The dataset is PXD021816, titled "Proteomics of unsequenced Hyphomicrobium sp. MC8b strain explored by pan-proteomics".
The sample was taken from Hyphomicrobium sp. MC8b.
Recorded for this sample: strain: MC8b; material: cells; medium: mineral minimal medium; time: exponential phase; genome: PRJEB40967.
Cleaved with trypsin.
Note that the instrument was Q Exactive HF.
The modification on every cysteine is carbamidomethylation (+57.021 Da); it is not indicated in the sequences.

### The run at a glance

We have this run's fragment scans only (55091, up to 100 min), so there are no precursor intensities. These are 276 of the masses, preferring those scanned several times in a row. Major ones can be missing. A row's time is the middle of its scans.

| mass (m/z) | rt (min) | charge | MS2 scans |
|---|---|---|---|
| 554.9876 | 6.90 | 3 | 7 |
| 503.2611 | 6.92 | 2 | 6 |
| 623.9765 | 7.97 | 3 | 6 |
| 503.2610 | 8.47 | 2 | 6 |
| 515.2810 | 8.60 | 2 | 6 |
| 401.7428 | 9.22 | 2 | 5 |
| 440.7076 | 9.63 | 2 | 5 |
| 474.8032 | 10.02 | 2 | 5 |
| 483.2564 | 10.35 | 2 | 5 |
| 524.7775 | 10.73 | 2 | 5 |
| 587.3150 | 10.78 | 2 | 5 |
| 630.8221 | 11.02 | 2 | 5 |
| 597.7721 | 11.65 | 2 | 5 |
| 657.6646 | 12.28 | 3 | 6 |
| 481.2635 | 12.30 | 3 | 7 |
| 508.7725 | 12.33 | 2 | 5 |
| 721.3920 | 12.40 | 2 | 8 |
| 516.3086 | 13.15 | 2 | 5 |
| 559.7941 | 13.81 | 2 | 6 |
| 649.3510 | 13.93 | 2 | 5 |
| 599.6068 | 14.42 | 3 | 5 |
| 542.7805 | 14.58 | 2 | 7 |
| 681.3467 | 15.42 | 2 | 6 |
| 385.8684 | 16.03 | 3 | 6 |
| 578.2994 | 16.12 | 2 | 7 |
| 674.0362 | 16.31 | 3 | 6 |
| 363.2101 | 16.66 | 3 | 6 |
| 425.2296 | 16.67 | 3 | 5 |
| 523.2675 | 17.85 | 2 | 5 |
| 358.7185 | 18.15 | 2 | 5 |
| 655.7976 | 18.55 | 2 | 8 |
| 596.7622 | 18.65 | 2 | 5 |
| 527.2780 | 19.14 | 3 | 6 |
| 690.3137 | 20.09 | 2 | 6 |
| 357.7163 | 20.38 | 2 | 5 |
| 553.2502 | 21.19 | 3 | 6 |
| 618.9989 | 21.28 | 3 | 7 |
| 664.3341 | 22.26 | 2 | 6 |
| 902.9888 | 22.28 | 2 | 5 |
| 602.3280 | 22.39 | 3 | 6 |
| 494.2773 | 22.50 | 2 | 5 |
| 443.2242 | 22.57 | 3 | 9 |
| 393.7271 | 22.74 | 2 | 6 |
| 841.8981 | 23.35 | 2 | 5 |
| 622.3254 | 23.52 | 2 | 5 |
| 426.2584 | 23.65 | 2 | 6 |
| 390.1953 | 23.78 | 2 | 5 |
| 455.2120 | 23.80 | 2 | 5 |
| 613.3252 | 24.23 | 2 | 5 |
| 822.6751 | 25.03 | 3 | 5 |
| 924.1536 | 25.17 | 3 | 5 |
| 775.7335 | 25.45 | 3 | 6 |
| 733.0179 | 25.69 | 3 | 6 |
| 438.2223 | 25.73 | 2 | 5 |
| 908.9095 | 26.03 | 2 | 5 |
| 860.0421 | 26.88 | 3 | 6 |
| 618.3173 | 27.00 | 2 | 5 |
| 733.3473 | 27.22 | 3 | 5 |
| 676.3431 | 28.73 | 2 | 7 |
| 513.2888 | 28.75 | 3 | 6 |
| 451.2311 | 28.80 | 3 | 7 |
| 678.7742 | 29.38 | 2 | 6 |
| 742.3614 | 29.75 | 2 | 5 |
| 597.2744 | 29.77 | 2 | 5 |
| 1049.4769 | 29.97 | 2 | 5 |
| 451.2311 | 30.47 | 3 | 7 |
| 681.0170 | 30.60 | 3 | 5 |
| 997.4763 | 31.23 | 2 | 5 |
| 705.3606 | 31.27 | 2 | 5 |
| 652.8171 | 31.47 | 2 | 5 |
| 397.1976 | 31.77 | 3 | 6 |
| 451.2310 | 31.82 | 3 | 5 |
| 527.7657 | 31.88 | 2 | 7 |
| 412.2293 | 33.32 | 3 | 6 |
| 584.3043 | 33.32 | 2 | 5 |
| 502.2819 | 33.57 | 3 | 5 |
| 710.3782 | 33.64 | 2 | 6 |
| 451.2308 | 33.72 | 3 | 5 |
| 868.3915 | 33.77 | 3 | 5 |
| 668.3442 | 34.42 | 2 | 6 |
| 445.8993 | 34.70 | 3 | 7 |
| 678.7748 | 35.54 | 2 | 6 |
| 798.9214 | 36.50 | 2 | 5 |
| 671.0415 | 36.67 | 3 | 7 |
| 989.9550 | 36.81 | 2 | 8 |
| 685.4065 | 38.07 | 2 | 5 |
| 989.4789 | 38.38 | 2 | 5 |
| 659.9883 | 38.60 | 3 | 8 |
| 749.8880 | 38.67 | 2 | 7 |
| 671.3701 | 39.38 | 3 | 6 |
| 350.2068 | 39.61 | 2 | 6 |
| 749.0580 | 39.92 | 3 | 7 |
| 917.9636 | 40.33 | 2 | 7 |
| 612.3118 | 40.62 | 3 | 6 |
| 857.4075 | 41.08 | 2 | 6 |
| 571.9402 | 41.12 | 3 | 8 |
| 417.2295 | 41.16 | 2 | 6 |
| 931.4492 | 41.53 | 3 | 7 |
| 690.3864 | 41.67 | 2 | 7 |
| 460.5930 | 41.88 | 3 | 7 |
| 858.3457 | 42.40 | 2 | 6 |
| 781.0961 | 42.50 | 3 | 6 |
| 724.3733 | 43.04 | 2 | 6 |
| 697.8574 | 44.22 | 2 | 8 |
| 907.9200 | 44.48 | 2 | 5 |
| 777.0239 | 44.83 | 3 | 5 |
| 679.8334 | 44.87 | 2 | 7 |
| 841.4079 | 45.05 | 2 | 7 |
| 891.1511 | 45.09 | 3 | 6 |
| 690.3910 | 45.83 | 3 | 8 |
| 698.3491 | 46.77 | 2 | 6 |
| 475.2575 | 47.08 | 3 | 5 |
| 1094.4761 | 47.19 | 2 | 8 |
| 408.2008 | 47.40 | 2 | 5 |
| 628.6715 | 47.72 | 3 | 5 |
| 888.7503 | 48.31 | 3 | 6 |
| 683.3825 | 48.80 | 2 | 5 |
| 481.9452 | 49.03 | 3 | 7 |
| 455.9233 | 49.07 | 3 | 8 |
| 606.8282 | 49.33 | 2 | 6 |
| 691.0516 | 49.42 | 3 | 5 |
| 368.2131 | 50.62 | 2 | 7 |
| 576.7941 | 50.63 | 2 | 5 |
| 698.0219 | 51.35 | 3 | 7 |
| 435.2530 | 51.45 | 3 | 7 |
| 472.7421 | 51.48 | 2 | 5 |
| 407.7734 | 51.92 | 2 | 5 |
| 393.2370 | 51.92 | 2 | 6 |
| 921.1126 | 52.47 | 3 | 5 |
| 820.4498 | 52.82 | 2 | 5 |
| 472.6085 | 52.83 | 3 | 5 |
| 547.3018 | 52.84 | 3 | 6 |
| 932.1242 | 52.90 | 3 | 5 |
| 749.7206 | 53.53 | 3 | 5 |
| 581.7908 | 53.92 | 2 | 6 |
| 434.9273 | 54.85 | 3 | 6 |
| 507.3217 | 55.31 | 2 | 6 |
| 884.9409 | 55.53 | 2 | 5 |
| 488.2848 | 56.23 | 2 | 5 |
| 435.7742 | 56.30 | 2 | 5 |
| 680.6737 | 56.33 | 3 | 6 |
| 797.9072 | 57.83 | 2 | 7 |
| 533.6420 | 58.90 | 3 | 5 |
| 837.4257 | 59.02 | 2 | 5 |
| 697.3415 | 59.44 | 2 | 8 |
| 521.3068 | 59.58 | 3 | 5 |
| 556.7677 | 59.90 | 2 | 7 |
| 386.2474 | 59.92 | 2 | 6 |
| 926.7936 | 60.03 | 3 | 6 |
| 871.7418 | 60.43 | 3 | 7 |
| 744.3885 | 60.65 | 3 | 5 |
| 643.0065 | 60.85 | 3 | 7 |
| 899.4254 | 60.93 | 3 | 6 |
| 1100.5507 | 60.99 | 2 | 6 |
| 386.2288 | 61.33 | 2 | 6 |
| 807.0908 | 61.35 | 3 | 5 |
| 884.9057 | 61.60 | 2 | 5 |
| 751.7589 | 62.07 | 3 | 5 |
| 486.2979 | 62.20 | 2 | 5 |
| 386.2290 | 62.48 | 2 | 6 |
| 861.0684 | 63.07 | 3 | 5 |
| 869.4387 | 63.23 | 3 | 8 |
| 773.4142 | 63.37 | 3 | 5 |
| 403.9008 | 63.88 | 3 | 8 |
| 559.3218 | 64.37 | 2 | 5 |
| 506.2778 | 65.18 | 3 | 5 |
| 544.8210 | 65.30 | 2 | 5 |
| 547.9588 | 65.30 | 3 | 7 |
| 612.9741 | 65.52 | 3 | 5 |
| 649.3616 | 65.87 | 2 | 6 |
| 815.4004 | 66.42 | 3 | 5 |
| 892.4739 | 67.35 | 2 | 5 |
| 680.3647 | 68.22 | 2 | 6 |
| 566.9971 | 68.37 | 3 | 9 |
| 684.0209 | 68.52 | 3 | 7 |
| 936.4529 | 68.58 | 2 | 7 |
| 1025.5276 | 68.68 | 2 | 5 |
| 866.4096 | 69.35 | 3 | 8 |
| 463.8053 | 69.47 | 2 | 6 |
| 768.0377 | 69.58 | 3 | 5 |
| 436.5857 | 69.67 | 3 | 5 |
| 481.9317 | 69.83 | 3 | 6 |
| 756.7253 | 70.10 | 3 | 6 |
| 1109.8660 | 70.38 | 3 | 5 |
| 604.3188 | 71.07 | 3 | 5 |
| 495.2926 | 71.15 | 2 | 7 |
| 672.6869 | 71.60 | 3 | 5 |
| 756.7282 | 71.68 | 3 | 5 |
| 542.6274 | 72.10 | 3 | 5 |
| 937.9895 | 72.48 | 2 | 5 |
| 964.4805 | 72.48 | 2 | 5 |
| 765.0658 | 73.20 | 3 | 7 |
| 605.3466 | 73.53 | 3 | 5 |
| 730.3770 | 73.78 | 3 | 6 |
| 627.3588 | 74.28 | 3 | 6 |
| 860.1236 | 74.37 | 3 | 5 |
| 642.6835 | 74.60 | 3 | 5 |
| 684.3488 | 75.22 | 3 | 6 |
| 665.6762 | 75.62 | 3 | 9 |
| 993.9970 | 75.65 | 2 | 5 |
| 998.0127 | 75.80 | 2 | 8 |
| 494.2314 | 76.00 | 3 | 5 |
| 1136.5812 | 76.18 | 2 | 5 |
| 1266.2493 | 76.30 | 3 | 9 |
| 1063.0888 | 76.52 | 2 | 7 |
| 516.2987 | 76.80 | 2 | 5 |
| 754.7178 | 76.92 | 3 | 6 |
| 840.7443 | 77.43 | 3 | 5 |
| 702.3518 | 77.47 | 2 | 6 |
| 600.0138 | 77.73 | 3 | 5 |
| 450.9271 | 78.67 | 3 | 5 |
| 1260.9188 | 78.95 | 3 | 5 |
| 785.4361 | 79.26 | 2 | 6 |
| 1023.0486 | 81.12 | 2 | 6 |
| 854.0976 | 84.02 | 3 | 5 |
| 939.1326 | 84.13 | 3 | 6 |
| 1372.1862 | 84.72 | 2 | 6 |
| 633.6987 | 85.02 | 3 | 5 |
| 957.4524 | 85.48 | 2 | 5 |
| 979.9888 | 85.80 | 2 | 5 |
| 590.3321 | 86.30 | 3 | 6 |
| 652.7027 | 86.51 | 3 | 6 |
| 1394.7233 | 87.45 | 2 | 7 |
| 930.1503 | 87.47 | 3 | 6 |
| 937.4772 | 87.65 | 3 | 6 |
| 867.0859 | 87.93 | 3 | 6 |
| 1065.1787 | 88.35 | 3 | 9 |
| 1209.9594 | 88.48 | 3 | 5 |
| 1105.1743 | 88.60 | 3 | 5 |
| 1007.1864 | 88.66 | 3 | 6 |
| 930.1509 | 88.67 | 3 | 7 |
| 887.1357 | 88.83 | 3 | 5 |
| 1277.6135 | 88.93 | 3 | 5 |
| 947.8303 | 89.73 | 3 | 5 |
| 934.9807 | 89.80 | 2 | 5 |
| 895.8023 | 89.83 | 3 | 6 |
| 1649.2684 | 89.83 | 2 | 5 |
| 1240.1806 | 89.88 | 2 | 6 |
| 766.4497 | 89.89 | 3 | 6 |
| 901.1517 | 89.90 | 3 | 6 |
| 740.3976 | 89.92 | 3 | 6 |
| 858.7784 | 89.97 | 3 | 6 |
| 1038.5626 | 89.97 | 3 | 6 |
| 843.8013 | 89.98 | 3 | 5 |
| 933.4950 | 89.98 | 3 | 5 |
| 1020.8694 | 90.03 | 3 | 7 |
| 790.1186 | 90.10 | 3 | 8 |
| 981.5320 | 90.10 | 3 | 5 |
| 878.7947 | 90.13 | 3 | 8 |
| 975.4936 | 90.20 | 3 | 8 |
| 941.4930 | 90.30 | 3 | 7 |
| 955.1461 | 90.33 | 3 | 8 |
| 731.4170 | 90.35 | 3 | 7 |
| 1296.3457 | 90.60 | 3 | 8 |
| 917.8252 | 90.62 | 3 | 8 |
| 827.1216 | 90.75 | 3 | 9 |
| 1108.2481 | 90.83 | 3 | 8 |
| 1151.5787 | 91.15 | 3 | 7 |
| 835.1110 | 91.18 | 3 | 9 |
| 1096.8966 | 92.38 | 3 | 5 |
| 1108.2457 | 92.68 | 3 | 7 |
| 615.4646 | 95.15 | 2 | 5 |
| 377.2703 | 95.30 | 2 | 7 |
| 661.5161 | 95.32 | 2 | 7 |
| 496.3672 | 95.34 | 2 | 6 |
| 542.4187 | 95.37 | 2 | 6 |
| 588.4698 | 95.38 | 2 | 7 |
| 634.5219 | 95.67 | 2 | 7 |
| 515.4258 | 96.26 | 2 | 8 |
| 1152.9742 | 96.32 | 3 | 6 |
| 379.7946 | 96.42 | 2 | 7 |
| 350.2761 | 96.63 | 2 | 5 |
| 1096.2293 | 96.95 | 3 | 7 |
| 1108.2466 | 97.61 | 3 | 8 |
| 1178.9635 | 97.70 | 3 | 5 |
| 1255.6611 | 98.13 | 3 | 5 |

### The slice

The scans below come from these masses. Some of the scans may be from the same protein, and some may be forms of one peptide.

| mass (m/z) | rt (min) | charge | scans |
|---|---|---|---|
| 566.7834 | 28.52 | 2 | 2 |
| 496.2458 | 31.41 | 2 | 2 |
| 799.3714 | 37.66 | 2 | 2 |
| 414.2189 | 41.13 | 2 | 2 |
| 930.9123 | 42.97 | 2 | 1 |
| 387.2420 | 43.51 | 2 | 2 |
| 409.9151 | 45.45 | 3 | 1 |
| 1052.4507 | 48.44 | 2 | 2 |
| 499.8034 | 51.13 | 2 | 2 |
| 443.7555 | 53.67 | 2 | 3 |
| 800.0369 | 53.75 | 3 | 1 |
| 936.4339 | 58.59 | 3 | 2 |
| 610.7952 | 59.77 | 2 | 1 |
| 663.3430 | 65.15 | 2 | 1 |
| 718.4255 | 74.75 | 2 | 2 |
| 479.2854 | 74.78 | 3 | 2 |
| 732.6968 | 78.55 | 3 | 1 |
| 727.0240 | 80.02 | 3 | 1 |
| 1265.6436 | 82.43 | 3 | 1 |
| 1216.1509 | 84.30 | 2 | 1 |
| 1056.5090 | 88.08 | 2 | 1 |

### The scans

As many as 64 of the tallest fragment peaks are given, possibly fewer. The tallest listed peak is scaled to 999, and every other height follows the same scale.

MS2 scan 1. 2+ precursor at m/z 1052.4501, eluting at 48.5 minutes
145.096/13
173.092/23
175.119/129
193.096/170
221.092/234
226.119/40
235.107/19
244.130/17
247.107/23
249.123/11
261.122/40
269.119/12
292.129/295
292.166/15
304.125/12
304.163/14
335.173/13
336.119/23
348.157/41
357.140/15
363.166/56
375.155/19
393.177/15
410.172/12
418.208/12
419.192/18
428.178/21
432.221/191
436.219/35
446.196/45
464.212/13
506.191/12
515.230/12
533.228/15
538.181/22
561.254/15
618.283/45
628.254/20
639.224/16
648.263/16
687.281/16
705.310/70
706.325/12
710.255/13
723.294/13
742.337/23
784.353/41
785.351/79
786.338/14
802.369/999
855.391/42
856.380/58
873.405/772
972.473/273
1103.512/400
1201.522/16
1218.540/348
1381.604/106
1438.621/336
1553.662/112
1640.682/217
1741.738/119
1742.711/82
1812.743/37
Assigned peaks: 175.119 -> y1 +R, 304.163 -> y2 +E, 432.221 -> y4 +GA, 618.283 -> y6 +GE, 705.310 -> y7 +S, 802.369 -> y8 +P, 873.405 -> y9 +A, 972.473 -> y10 +V, 1103.512 -> y11 +M, 1218.540 -> y12 +D, 1381.604 -> y13 +Y, 1438.621 -> y14 +G, 1553.662 -> y15 +D, 1640.682 -> y16 +S, 1741.738 -> y17 +T, 221.092 -> b2 +GY, 292.129 -> b3 +A, 363.166 -> b4 +A, 464.212 -> b5 +T, 723.294 -> b8 +SDG, 784.353 -> y8-H2O, 855.391 -> y9-H2O, 856.380 -> y9-NH3, 1201.522 -> y12-NH3, 648.263 -> b7-H2O, 193.096 -> a2, 335.173 -> a4, 436.219 -> a5, 145.096 -> internal-AT-CO, 173.092 -> internal-AT, 226.119 -> internal-AAT-H2O, 235.107 -> internal-YA, 244.130 -> internal-AAT, 336.119 -> internal-DGY, 428.178 -> internal-PSGEG
Rank 1: GYAATSDGYDMVAPSGEGAER, 99%
Protein: a variant or close relative of 3-oxoacyl-[acyl-carrier-protein] synthase 1 (SAMN04488557_3439, A0A1I7NTR8, Hyphomicrobium facile)

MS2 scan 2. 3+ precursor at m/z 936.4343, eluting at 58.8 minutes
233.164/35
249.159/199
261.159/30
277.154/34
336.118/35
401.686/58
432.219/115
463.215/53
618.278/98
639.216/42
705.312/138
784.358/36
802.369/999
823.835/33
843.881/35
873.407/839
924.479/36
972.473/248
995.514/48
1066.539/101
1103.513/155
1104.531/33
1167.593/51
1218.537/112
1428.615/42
Against scan 1, this peptide measures about 703.40 Da heavier. Shared peaks include scan 1's y4, y6, y7, y8, y9, y10, y11 and y12. Shifted by that mass: scan 1's b2 to 924.479 (b8 here), b3 to 995.514 (b9 here), b4 to 1066.539 (b10 here), b5 to 1167.593 (b11 here).
Assigned peaks: 432.219 -> y4, 618.278 -> y6 +GE, 705.312 -> y7 +S, 802.369 -> y8 +P, 401.686 -> y8^2, 873.407 -> y9 +A, 972.473 -> y10 +V, 1103.513 -> y11 +M, 1218.537 -> y12 +D, 277.154 -> b2 +IY, 463.215 -> b4 +GE, 924.479 -> b8, 995.514 -> b9 +A, 1066.539 -> b10 +A, 1167.593 -> b11 +T, 784.358 -> y8-H2O, 843.881 -> b16-H2O^2, 249.159 -> a2, 336.118 -> internal-DGY
Rank 1: IYGEVK(me)GYAATSDGYDMVAPSGEGAER, 75%; else IYGE(me)VKGYAATSDGYDMVAPSGEGAER, 10%; else something else, 15%
Too few site-determining ions to place the modification firmly.
Protein: a variant or close relative of 3-oxoacyl-[acyl-carrier-protein] synthase 1 (SAMN04488557_3439, A0A1I7NTR8, Hyphomicrobium facile)

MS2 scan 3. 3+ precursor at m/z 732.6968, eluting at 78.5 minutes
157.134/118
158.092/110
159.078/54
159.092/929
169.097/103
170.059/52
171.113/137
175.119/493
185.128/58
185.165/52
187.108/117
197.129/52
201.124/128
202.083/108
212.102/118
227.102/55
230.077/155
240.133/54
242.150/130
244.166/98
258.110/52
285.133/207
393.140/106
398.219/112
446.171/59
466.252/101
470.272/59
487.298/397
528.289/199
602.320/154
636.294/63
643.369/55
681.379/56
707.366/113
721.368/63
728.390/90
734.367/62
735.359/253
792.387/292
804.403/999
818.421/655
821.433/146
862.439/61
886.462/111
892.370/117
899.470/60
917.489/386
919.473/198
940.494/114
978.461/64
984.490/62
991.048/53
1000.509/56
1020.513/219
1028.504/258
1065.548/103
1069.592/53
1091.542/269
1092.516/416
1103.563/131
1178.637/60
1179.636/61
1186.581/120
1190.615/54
Assigned peaks: 175.119 -> y1 +R, 487.298 -> y4 +QAI, 602.320 -> y5 +D, 804.403 -> y7 +AM, 917.489 -> y8 +I, 1103.563 -> y9 +W, 636.294 -> b6, 735.359 -> b7 +V, 792.387 -> b8 +G, 978.461 -> b9 +W, 1092.516 -> b10 +N, 158.092 -> y1-NH3, 470.272 -> y4-NH3, 899.470 -> y8-H2O, 1028.504 -> b10-CH4SO, 707.366 -> a7, 157.134 -> internal-IA-CO, 185.128 -> internal-IA, 446.171 -> internal-AMDQ, 159.092 -> imm W
Rank 1: RFM(ox)GAGVGWNWIAMDQAIR picked at isotope +1, 99%
Protein: 3-oxoacyl-[acyl-carrier-protein] synthase 1 (SAMN04488557_3439, A0A1I7NTR8, Hyphomicrobium facile)

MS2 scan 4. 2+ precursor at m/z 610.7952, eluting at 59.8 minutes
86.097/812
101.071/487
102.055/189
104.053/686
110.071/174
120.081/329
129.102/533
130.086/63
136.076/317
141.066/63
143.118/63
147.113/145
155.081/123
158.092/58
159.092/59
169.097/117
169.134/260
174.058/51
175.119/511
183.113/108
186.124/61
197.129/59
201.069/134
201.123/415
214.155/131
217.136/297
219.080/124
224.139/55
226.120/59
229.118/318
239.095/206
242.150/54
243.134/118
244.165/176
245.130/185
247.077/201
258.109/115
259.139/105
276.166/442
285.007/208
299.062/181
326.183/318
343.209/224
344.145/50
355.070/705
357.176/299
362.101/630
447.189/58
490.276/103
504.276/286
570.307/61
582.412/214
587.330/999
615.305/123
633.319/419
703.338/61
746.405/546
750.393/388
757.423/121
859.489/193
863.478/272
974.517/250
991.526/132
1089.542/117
Assigned peaks: 175.119 -> y1 +R, 276.166 -> y2 +T, 504.276 -> y4 +VE, 633.319 -> y5 +E, 746.405 -> y6 +L, 859.489 -> y7 +L, 974.517 -> y8 +D, 1089.542 -> y9 +D, 247.077 -> b2 +MD, 362.101 -> b3 +D, 158.092 -> y1-NH3, 259.139 -> y2-NH3, 615.305 -> y5-H2O, 219.080 -> a2, 344.145 -> internal-DDL, 86.097 -> imm L/I, 102.055 -> imm E, 104.053 -> imm M
Rank 1: MDDLLEVETR, 99%
Protein: Acyl-CoA thioester hydrolase (SAMN04488557_0860, A0A1I7MZL3, Hyphomicrobium facile)
Probably mixed in: VEQLYPFPAR/2 at m/z 610.33, with 229.118 -> b2, 343.209 -> y3, 357.176 -> b3, 490.276 -> y4, 587.330 -> y5, 750.393 -> y6, 863.478 -> y7

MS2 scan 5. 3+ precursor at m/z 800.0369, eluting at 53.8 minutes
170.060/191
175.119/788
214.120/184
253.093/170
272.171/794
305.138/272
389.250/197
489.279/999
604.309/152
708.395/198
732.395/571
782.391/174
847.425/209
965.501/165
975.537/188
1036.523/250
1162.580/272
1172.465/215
Assigned peaks: no ion series assigned
Rank 1: none found

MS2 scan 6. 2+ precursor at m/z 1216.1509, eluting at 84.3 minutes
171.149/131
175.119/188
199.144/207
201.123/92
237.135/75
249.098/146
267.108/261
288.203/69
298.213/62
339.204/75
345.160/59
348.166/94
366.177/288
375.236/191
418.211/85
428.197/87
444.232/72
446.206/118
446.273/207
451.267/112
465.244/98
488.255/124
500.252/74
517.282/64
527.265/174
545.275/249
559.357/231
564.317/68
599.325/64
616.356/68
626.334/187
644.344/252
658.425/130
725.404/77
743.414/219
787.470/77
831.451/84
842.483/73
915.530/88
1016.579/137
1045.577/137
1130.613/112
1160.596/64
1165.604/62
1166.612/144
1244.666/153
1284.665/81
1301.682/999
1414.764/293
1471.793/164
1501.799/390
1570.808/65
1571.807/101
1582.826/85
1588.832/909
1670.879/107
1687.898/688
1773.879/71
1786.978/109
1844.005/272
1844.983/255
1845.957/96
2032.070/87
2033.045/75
Assigned peaks: 175.119 -> y1 +R, 288.203 -> y2 +L, 375.236 -> y3 +S, 446.273 -> y4 +A, 559.357 -> y5 +L, 658.425 -> y6 +V, 787.470 -> y7 +E, 915.530 -> y8 +Q, 1016.579 -> y9 +T, 1844.983 -> y18, 2033.045 -> y20 +GM, 1166.612 -> y23^2 +VVT, 199.144 -> b2 +VV, 298.213 -> b3 +V, 644.344 -> b7, 743.414 -> b8 +V, 842.483 -> b9 +V, 1773.879 -> b18, 1284.665 -> y12-H2O, 1571.807 -> y15-H2O, 1670.879 -> y16-H2O, 626.334 -> b7-H2O, 725.404 -> b8-H2O, 171.149 -> a2, 345.160 -> internal-GMGV
Rank 1: VVVTGMGVVSSIGNS(fo)TQEVLASLR, 45%; else VVVTGMGVVS(fo)SIGNSTQEVLASLR, 20%; else VVVTGMGVVSS(fo)IGNSTQEVLASLR, 20%; else something else, 15%
Too few site-determining ions to place the modification firmly.
Protein: 3-oxoacyl-[acyl-carrier-protein] synthase 1 (SAMN04488557_3439, A0A1I7NTR8, Hyphomicrobium facile)

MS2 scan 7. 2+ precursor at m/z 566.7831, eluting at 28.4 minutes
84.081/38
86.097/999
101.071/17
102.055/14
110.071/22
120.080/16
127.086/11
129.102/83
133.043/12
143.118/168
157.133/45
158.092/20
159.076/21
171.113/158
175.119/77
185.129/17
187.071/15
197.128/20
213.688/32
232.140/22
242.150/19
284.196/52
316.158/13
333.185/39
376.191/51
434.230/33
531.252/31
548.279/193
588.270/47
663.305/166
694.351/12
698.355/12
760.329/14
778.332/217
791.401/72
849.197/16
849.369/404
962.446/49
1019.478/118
Assigned peaks: 175.119 -> y1 +R, 232.140 -> y2 +G, 333.185 -> y3 +T, 548.279 -> y5 +NT, 663.305 -> y6 +D, 778.332 -> y7 +D, 849.369 -> y8 +A, 962.446 -> y9 +I, 1019.478 -> y10 +G, 171.113 -> b2 +LG, 284.196 -> b3 +I, 158.092 -> y1-NH3, 316.158 -> y3-NH3, 531.252 -> y5-NH3, 760.329 -> y7-H2O, 143.118 -> a2, 157.133 -> internal-IA-CO, 159.076 -> internal-TG, 185.129 -> internal-IA, 187.071 -> internal-AD, 242.150 -> internal-GIA, 86.097 -> imm L/I
Rank 1: LGIADDNTTGR, 99%
Protein: Leucine-binding protein domain-containing protein (HYPDE_31338, N0B6V0, Hyphomicrobium denitrificans)

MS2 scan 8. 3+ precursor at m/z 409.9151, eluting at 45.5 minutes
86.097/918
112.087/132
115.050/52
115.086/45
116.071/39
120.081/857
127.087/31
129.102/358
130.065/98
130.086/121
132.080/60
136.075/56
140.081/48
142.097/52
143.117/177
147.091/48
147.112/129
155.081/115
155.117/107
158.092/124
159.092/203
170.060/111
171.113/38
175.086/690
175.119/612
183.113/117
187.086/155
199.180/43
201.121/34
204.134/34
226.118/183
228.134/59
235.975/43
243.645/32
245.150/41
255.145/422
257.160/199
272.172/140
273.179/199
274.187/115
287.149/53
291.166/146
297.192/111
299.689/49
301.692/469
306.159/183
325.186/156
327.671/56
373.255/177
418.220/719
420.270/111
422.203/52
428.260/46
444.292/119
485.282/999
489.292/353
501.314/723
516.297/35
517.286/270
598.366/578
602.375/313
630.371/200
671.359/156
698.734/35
Assigned peaks: 175.119 -> y1 +R, 274.187 -> y2 +V, 373.255 -> y3 +V, 444.292 -> y4 +A, 501.314 -> y5 +G, 598.366 -> y6 +P, 299.689 -> y6^2, 115.050 -> b2 +GG, 418.220 -> b4 +FR, 517.286 -> b5 +V, 630.371 -> b6 +L, 158.092 -> y1-NH3, 257.160 -> y2-NH3, 489.292 -> a5, 602.375 -> a6, 127.087 -> internal-PG-CO, 143.117 -> internal-AV-CO, 155.081 -> internal-PG, 171.113 -> internal-AV, 226.118 -> internal-PGA, 228.134 -> internal-GAV, 325.186 -> internal-PGAV, 86.097 -> imm L/I, 112.087 -> imm R-NH3, 120.081 -> imm F
Rank 1: GGFRVLPGAVVR, 99%

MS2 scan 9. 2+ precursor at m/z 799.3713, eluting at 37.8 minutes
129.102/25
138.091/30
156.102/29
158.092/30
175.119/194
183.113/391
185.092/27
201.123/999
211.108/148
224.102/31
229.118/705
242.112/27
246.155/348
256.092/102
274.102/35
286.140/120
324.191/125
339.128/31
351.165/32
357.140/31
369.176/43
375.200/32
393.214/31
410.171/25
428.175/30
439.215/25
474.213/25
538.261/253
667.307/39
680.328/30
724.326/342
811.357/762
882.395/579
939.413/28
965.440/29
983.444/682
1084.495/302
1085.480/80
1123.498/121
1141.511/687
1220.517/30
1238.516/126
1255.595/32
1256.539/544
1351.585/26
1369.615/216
Assigned peaks: 175.119 -> y1 +R, 246.155 -> y2 +A, 375.200 -> y3 +E, 538.261 -> y4 +Y, 667.307 -> y5 +E, 724.326 -> y6 +G, 811.357 -> y7 +S, 882.395 -> y8 +A, 983.444 -> y9 +T, 1084.495 -> y10 +T, 1141.511 -> y11 +G, 1256.539 -> y12 +D, 1369.615 -> y13 +L, 229.118 -> b2 +EV, 158.092 -> y1-NH3, 965.440 -> y9-H2O, 1123.498 -> y11-H2O, 1238.516 -> y12-H2O, 211.108 -> b2-H2O, 324.191 -> b3-H2O, 439.215 -> b4-H2O, 201.123 -> a2, 256.092 -> internal-DGT-H2O, 274.102 -> internal-DGT, 286.140 -> internal-LDG
Rank 1: EVLDGTTASGEYEAR, 99%

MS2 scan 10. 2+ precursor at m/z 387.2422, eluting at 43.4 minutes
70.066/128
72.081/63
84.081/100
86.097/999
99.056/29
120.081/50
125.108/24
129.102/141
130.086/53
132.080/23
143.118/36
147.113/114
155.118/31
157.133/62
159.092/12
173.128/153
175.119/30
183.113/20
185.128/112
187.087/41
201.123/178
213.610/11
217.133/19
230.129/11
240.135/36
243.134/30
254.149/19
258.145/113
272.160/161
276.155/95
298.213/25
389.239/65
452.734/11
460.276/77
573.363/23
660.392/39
Assigned peaks: 147.113 -> y1 +K, 276.155 -> y2 +E, 389.239 -> y3 +L, 660.392 -> y6 +ASL, 185.128 -> b2 +IA, 272.160 -> b3 +S, 129.102 -> y1-H2O, 130.086 -> y1-NH3, 258.145 -> y2-H2O, 254.149 -> b3-H2O, 157.133 -> a2, 173.128 -> internal-SL-CO, 183.113 -> internal-SL-H2O, 201.123 -> internal-SL, 243.134 -> internal-LE, 84.081 -> imm K-NH3, 86.097 -> imm L/I
Rank 1: IASLLEK, 50%; else LASILEK, 50%
Leucine and isoleucine cannot be told apart here.
Protein: Cell division and transport-associated protein TolA (SAMN04488557_0863, A0A1I7MZT5, Hyphomicrobium facile)

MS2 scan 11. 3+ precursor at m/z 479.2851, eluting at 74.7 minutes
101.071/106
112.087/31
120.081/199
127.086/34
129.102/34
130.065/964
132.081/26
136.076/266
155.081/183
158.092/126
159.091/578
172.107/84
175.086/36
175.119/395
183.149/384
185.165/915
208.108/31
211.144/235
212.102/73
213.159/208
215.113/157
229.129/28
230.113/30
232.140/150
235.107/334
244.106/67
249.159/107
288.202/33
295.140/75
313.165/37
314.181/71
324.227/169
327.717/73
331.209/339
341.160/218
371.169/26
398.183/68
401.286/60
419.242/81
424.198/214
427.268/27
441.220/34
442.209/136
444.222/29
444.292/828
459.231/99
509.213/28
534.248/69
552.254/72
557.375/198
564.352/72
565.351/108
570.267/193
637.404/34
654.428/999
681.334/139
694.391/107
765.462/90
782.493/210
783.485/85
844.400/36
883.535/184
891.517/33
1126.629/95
Assigned peaks: no ion series assigned
Rank 1: no reliable match

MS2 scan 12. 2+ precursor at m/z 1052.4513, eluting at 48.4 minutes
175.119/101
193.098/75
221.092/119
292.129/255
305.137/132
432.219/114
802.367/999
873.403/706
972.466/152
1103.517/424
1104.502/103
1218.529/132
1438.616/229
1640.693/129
Same precursor as scan 1 and at about the same time. Shared peaks include that scan's y4, y8, y9, y10, y11, y12, y14 and y16.
Assigned peaks: 175.119 -> y1 +R, 432.219 -> y4 +GAE, 802.367 -> y8, 873.403 -> y9 +A, 972.466 -> y10 +V, 1103.517 -> y11 +M, 1218.529 -> y12 +D, 1438.616 -> y14 +GY, 1640.693 -> y16 +SD, 221.092 -> b2 +GY, 292.129 -> b3 +A, 193.098 -> a2
Rank 1: GYAATSDGYDMVAPSGEGAER, 99%
Protein: a variant or close relative of 3-oxoacyl-[acyl-carrier-protein] synthase 1 (SAMN04488557_3439, A0A1I7NTR8, Hyphomicrobium facile)

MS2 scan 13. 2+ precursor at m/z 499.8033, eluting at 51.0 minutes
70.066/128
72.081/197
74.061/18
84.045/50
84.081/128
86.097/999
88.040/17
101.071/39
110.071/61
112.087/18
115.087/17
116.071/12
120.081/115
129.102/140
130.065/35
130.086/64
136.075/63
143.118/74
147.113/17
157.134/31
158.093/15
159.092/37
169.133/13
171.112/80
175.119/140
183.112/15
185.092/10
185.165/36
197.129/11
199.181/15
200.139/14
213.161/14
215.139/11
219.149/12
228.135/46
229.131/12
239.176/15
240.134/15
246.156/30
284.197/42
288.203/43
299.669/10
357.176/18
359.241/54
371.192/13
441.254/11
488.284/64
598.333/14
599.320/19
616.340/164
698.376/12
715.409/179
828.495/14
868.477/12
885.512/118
Assigned peaks: 175.119 -> y1 +R, 246.156 -> y2 +A, 359.241 -> y3 +I, 715.409 -> y7, 828.495 -> y8 +L, 885.512 -> y9 +G, 171.112 -> b2 +LG, 284.197 -> b3 +L, 158.093 -> y1-NH3, 229.131 -> y2-NH3, 698.376 -> y7-NH3, 143.118 -> a2, 357.176 -> internal-GLDA, 86.097 -> imm L/I, 88.040 -> imm D, 112.087 -> imm R-NH3
Rank 1: LGLDAIGIAR, 99%

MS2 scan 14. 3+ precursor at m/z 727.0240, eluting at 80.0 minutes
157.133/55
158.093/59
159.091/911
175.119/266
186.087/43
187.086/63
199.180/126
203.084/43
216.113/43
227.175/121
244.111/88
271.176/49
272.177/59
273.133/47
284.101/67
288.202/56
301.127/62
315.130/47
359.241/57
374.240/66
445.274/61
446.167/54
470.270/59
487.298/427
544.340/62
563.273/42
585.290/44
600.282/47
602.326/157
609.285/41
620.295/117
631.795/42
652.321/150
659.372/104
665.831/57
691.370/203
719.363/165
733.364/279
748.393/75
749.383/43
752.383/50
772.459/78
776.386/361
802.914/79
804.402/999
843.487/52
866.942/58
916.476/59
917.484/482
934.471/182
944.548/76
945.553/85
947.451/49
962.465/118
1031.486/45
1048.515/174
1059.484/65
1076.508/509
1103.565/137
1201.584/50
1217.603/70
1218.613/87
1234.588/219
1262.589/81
Assigned peaks: 175.119 -> y1 +R, 288.202 -> y2 +I, 359.241 -> y3 +A, 487.298 -> y4 +Q, 602.326 -> y5 +D, 733.364 -> y6 +M, 804.402 -> y7 +A, 917.484 -> y8 +I, 1103.565 -> y9 +W, 1217.603 -> y10 +N, 563.273 -> b5, 620.295 -> b6 +G, 719.363 -> b7 +V, 776.386 -> b8 +G, 962.465 -> b9 +W, 1076.508 -> b10 +N, 1262.589 -> b11 +W, 631.795 -> b11^2, 158.093 -> y1-NH3, 271.176 -> y2-NH3, 470.270 -> y4-NH3, 273.133 -> b5-H2O^2, 1059.484 -> b10-NH3, 691.370 -> a7, 748.393 -> a8, 934.471 -> a9, 1048.515 -> a10, 1234.588 -> a11, 186.087 -> internal-GAG, 203.084 -> internal-AM, 301.127 -> internal-WN, 315.130 -> internal-DQA, 446.167 -> internal-AMDQ, 159.091 -> imm W, 1218.613 -> y10 13C
Rank 1: RFMGAGVGWNWIAMDQAIR, 90%
Protein: 3-oxoacyl-[acyl-carrier-protein] synthase 1 (SAMN04488557_3439, A0A1I7NTR8, Hyphomicrobium facile)

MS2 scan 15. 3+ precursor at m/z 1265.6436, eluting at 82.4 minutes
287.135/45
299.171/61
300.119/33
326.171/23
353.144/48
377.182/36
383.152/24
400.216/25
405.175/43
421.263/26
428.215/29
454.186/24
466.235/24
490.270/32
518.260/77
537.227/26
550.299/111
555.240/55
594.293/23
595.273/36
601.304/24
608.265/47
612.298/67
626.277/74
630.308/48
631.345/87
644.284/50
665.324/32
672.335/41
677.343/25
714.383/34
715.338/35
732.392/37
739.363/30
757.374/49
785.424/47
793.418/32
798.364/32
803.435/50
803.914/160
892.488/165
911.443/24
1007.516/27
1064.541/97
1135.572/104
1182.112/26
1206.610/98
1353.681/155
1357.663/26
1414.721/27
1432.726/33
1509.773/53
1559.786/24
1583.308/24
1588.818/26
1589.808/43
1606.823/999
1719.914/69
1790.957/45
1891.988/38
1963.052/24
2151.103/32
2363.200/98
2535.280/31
Assigned peaks: 421.263 -> y3 +VFR, 550.299 -> y4 +E, 665.324 -> y5 +D, 793.418 -> y6 +K, 892.488 -> y7 +V, 1007.516 -> y8 +D, 1064.541 -> y9 +G, 1135.572 -> y10 +A, 1206.610 -> y11 +A, 1353.681 -> y12 +F, 677.343 -> y12^2, 1509.773 -> y14 +GV, 1606.823 -> y15 +P, 803.914 -> y15^2, 1719.914 -> y16 +I, 1790.957 -> y17 +A, 1891.988 -> y18 +T, 1963.052 -> y19 +A, 2151.103 -> y21 +ST, 2363.200 -> y23 +PD, 1182.112 -> y23^2, 2535.280 -> y25 +TA, 1583.308 -> y31^2, 299.171 -> b3 +GQL, 428.215 -> b4 +E, 630.308 -> b6 +TT, 1432.726 -> b14, 1588.818 -> y15-H2O, 1589.808 -> y15-NH3, 612.298 -> b6-H2O, 1414.721 -> b14-H2O, 400.216 -> a4, 300.119 -> internal-PDS, 405.175 -> internal-PSGY, 518.260 -> internal-PSGYL, 631.345 -> internal-PSGYLI
Rank 1: GQLETTPSGYLITAPDSTATAIPGVFAAGDVKDEVFR, 99%

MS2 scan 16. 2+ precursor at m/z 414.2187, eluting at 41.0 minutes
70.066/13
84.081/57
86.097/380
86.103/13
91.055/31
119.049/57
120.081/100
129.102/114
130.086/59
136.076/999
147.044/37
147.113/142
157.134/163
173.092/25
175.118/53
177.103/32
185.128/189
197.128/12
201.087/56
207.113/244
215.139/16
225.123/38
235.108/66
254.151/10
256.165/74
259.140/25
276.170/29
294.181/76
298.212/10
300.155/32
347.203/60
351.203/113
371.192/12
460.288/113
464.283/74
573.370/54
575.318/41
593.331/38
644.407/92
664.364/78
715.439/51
Assigned peaks: 147.113 -> y1 +K, 294.181 -> y2 +F, 351.203 -> y3 +G, 464.283 -> y4 +L, 593.331 -> y5 +E, 664.364 -> y6 +A, 235.108 -> b2 +YA, 129.102 -> y1-H2O, 130.086 -> y1-NH3, 276.170 -> y2-H2O, 575.318 -> y5-H2O, 207.113 -> a2, 173.092 -> internal-AE-CO, 201.087 -> internal-AE, 300.155 -> internal-ELG, 371.192 -> internal-AELG, 84.081 -> imm K-NH3, 86.097 -> imm L/I, 120.081 -> imm F, 136.076 -> imm Y
Rank 1: YAELGFK, 99%
Protein: 3-oxoacyl-[acyl-carrier-protein] synthase 1 (SAMN04488557_3439, A0A1I7NTR8, Hyphomicrobium facile)
Probably mixed in: LAALIATR/2 at m/z 414.77, with 175.118 -> y1, 185.128 -> b2, 256.165 -> b3, 347.203 -> y3, 460.288 -> y4, 573.370 -> y5, 644.407 -> y6

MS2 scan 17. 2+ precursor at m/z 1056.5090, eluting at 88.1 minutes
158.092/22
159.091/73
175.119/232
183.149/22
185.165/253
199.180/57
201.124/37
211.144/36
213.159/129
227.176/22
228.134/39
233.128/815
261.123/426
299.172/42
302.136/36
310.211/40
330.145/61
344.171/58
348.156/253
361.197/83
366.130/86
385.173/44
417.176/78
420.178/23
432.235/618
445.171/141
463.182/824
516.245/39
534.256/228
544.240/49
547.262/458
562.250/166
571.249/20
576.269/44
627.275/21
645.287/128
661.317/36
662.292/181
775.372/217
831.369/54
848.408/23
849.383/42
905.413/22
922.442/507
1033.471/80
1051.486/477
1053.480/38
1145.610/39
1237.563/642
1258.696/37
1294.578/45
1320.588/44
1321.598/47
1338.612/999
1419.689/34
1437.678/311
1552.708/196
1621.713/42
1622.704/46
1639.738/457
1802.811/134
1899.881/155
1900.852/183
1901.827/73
Assigned peaks: no ion series assigned
Rank 1: unidentified

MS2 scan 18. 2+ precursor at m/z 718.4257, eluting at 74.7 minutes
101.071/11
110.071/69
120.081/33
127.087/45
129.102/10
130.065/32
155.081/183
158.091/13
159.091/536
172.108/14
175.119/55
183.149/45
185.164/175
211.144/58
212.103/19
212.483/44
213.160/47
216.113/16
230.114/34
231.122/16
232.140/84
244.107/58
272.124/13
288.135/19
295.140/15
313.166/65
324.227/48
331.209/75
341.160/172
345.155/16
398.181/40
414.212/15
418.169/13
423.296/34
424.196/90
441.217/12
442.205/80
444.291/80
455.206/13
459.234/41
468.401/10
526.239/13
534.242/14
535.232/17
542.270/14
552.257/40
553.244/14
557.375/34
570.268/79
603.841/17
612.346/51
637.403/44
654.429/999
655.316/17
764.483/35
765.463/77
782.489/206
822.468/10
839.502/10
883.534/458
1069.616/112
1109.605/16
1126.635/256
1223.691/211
Assigned peaks: no ion series assigned
Rank 1: no peptide assigned

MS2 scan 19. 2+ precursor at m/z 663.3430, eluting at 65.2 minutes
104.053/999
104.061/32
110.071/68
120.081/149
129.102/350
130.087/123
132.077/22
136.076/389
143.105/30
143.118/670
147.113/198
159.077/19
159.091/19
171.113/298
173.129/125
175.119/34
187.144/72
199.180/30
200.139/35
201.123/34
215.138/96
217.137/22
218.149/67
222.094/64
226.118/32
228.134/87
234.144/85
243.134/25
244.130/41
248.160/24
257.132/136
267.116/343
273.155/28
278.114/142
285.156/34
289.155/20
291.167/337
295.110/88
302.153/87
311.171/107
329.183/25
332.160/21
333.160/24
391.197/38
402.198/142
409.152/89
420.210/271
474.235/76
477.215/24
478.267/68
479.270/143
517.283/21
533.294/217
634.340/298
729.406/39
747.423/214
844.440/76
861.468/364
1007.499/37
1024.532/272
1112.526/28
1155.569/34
Assigned peaks: 147.113 -> y1 +K, 234.144 -> y2 +S, 291.167 -> y3 +G, 420.210 -> y4 +E, 533.294 -> y5 +L, 634.340 -> y6 +T, 747.423 -> y7 +L, 861.468 -> y8 +N, 1024.532 -> y9 +Y, 1155.569 -> y10 +M, 171.113 -> b2 +GL, 302.153 -> b3 +M, 129.102 -> y1-H2O, 130.087 -> y1-NH3, 273.155 -> y3-H2O, 402.198 -> y4-H2O, 844.440 -> y8-NH3, 1007.499 -> y9-NH3, 143.118 -> a2, 187.144 -> internal-LT-CO, 200.139 -> internal-NL-CO, 215.138 -> internal-LT, 228.134 -> internal-NL, 243.134 -> internal-LE, 267.116 -> internal-MY-CO, 278.114 -> internal-YN, 295.110 -> internal-MY, 311.171 -> internal-NLT-H2O, 329.183 -> internal-NLT, 391.197 -> internal-YNL, 409.152 -> internal-MYN, 104.053 -> imm M, 136.076 -> imm Y
Rank 1: GLMYNLTLEGSK, 99%
Protein: Lipid-binding SYLF domain-containing protein (SAMN04488557_4148, A0A1I7NWU0, Hyphomicrobium facile)

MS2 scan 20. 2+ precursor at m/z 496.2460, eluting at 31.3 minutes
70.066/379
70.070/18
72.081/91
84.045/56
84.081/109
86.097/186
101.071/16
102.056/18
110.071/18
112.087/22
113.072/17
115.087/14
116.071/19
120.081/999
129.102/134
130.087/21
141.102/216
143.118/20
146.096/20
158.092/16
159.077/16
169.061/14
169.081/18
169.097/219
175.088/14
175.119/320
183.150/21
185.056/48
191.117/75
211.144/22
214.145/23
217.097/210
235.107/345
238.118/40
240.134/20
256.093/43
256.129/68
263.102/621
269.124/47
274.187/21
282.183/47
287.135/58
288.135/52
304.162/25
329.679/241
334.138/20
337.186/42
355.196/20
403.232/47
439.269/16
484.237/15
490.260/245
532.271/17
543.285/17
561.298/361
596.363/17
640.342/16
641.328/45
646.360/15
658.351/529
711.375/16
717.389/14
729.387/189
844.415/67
Assigned peaks: no ion series assigned
Rank 1: none found

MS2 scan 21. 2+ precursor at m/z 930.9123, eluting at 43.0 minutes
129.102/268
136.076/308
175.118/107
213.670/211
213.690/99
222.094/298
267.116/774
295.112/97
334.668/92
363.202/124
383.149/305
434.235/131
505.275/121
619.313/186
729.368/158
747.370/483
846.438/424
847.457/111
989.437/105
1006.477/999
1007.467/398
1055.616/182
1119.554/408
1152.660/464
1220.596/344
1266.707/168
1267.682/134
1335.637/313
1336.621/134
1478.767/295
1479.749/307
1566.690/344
Assigned peaks: 175.118 -> y1 +R, 363.202 -> y3 +TS, 434.235 -> y4 +A, 505.275 -> y5 +A, 619.313 -> y6 +N, 747.370 -> y7 +Q, 846.438 -> y8 +V, 1006.477 -> y9 +C, 1119.554 -> y10 +L, 1220.596 -> y11 +T, 1335.637 -> y12 +D, 1566.690 -> y15 +SGS, 295.112 -> b2 +MY, 729.368 -> y7-H2O, 989.437 -> y9-NH3, 267.116 -> a2, 136.076 -> imm Y
Rank 1: MYSGSDTLCVQNAATSR, 99%
Protein: 2,4-dienoyl-CoA reductase (SAMN04488557_1483, A0A1I7NBP9, Hyphomicrobium facile)

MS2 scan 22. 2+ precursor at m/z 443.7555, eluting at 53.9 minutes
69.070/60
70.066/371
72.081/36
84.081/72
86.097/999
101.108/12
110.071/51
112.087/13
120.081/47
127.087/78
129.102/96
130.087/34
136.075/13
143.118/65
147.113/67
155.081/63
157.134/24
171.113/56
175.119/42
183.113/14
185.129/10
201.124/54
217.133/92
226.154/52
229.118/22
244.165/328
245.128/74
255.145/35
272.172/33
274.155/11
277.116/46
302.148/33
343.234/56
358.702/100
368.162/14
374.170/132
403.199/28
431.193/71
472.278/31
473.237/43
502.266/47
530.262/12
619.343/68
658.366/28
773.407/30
Assigned peaks: 147.113 -> y1 +K, 244.165 -> y2 +P, 343.234 -> y3 +V, 472.278 -> y4 +E, 619.343 -> y5 +F, 358.702 -> y6^2 +P, 171.113 -> b2 +IG, 129.102 -> y1-H2O, 130.087 -> y1-NH3, 226.154 -> y2-H2O, 143.118 -> a2, 127.087 -> internal-GP-CO, 155.081 -> internal-GP, 201.124 -> internal-EV-CO, 217.133 -> internal-PF-CO, 229.118 -> internal-EV, 245.128 -> internal-PF, 277.116 -> internal-FE, 302.148 -> internal-GPF, 374.170 -> internal-PFE, 431.193 -> internal-GPFE, 473.237 -> internal-PFEV, 70.066 -> imm P, 72.081 -> imm V, 84.081 -> imm K-NH3, 86.097 -> imm L/I, 101.108 -> imm K, 120.081 -> imm F
Rank 1: IGPFEVPK, 99%
Protein: 3-oxoacyl-[acyl-carrier-protein] synthase 1 (SAMN04488557_3439, A0A1I7NTR8, Hyphomicrobium facile)

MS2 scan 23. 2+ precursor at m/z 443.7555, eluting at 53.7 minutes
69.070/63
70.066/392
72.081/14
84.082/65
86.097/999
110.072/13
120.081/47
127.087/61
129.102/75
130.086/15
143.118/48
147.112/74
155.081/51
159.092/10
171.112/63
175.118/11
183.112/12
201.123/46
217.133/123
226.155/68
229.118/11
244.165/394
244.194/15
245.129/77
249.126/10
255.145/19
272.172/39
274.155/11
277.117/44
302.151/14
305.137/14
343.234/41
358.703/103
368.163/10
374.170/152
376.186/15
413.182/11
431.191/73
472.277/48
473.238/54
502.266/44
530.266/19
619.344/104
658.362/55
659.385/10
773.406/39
The same precursor as scan 22 and at about the same time. The peaks in common include that scan's b2, y1, y2, y3, y4, y5 and y6^2.
Assigned peaks: 147.112 -> y1 +K, 244.165 -> y2 +P, 343.234 -> y3 +V, 472.277 -> y4 +E, 619.344 -> y5 +F, 358.703 -> y6^2 +P, 773.406 -> y7 +G, 171.112 -> b2 +IG, 129.102 -> y1-H2O, 130.086 -> y1-NH3, 226.155 -> y2-H2O, 143.118 -> a2, 127.087 -> internal-GP-CO, 155.081 -> internal-GP, 201.123 -> internal-EV-CO, 217.133 -> internal-PF-CO, 229.118 -> internal-EV, 245.129 -> internal-PF, 277.117 -> internal-FE, 302.151 -> internal-GPF, 374.170 -> internal-PFE, 376.186 -> internal-FEV, 431.191 -> internal-GPFE, 473.238 -> internal-PFEV, 70.066 -> imm P, 72.081 -> imm V, 84.082 -> imm K-NH3, 86.097 -> imm L/I, 120.081 -> imm F
Rank 1: IGPFEVPK, 99%
Protein: 3-oxoacyl-[acyl-carrier-protein] synthase 1 (SAMN04488557_3439, A0A1I7NTR8, Hyphomicrobium facile)

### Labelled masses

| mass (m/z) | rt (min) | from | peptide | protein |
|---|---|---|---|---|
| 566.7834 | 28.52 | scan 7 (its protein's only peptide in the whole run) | LGIADDNTTGR | Leucine-binding protein domain-containing protein (N0B6V0) (rests on one peptide) |
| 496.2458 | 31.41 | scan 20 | not assigned | - |
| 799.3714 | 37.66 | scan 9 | EVLDGTTASGEYEAR | - |
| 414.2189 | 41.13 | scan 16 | YAELGFK | 3-oxoacyl-[acyl-carrier-protein] synthase 1 (A0A1I7NTR8) |
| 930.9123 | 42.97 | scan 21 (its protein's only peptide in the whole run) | MYSGSDTLCVQNAATSR | 2,4-dienoyl-CoA reductase (A0A1I7NBP9) (rests on one peptide) |
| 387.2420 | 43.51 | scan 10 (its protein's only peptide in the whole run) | IASLLEK (I or L uncertain) | Cell division and transport-associated protein TolA (A0A1I7MZT5) (rests on one peptide) |
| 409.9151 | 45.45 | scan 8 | GGFRVLPGAVVR | - |
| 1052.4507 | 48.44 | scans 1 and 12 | GYAATSDGYDMVAPSGEGAER | a variant or close relative of 3-oxoacyl-[acyl-carrier-protein] synthase 1 (A0A1I7NTR8) |
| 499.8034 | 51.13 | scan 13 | LGLDAIGIAR | - |
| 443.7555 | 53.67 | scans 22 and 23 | IGPFEVPK | 3-oxoacyl-[acyl-carrier-protein] synthase 1 (A0A1I7NTR8) |
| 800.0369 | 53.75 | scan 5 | not assigned | - |
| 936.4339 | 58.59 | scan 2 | IYGEVK(me)GYAATSDGYDMVAPSGEGAER (site uncertain) | a variant or close relative of 3-oxoacyl-[acyl-carrier-protein] synthase 1 (A0A1I7NTR8) |
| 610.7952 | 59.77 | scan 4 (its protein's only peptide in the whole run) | MDDLLEVETR | Acyl-CoA thioester hydrolase (A0A1I7MZL3) (rests on one peptide) |
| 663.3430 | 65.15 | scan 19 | GLMYNLTLEGSK | Lipid-binding SYLF domain-containing protein (A0A1I7NWU0) |
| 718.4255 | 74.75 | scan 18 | not assigned | - |
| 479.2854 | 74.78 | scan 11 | not assigned | - |
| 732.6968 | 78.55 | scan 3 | RFM(ox)GAGVGWNWIAMDQAIR picked at isotope +1 | 3-oxoacyl-[acyl-carrier-protein] synthase 1 (A0A1I7NTR8) |
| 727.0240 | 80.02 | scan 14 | RFMGAGVGWNWIAMDQAIR | 3-oxoacyl-[acyl-carrier-protein] synthase 1 (A0A1I7NTR8) |
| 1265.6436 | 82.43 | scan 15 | GQLETTPSGYLITAPDSTATAIPGVFAAGDVKDEVFR | - |
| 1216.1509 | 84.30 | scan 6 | VVVTGMGVVSSIGNS(fo)TQEVLASLR (site uncertain) | 3-oxoacyl-[acyl-carrier-protein] synthase 1 (A0A1I7NTR8) |
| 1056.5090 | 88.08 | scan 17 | not assigned | - |

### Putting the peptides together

- Scans 1, 2, 3, 6, 12, 14, 16, 22 and 23: 6 peptides of 3-oxoacyl-[acyl-carrier-protein] synthase 1 (SAMN04488557_3439, A0A1I7NTR8, Hyphomicrobium facile) or of its close relatives.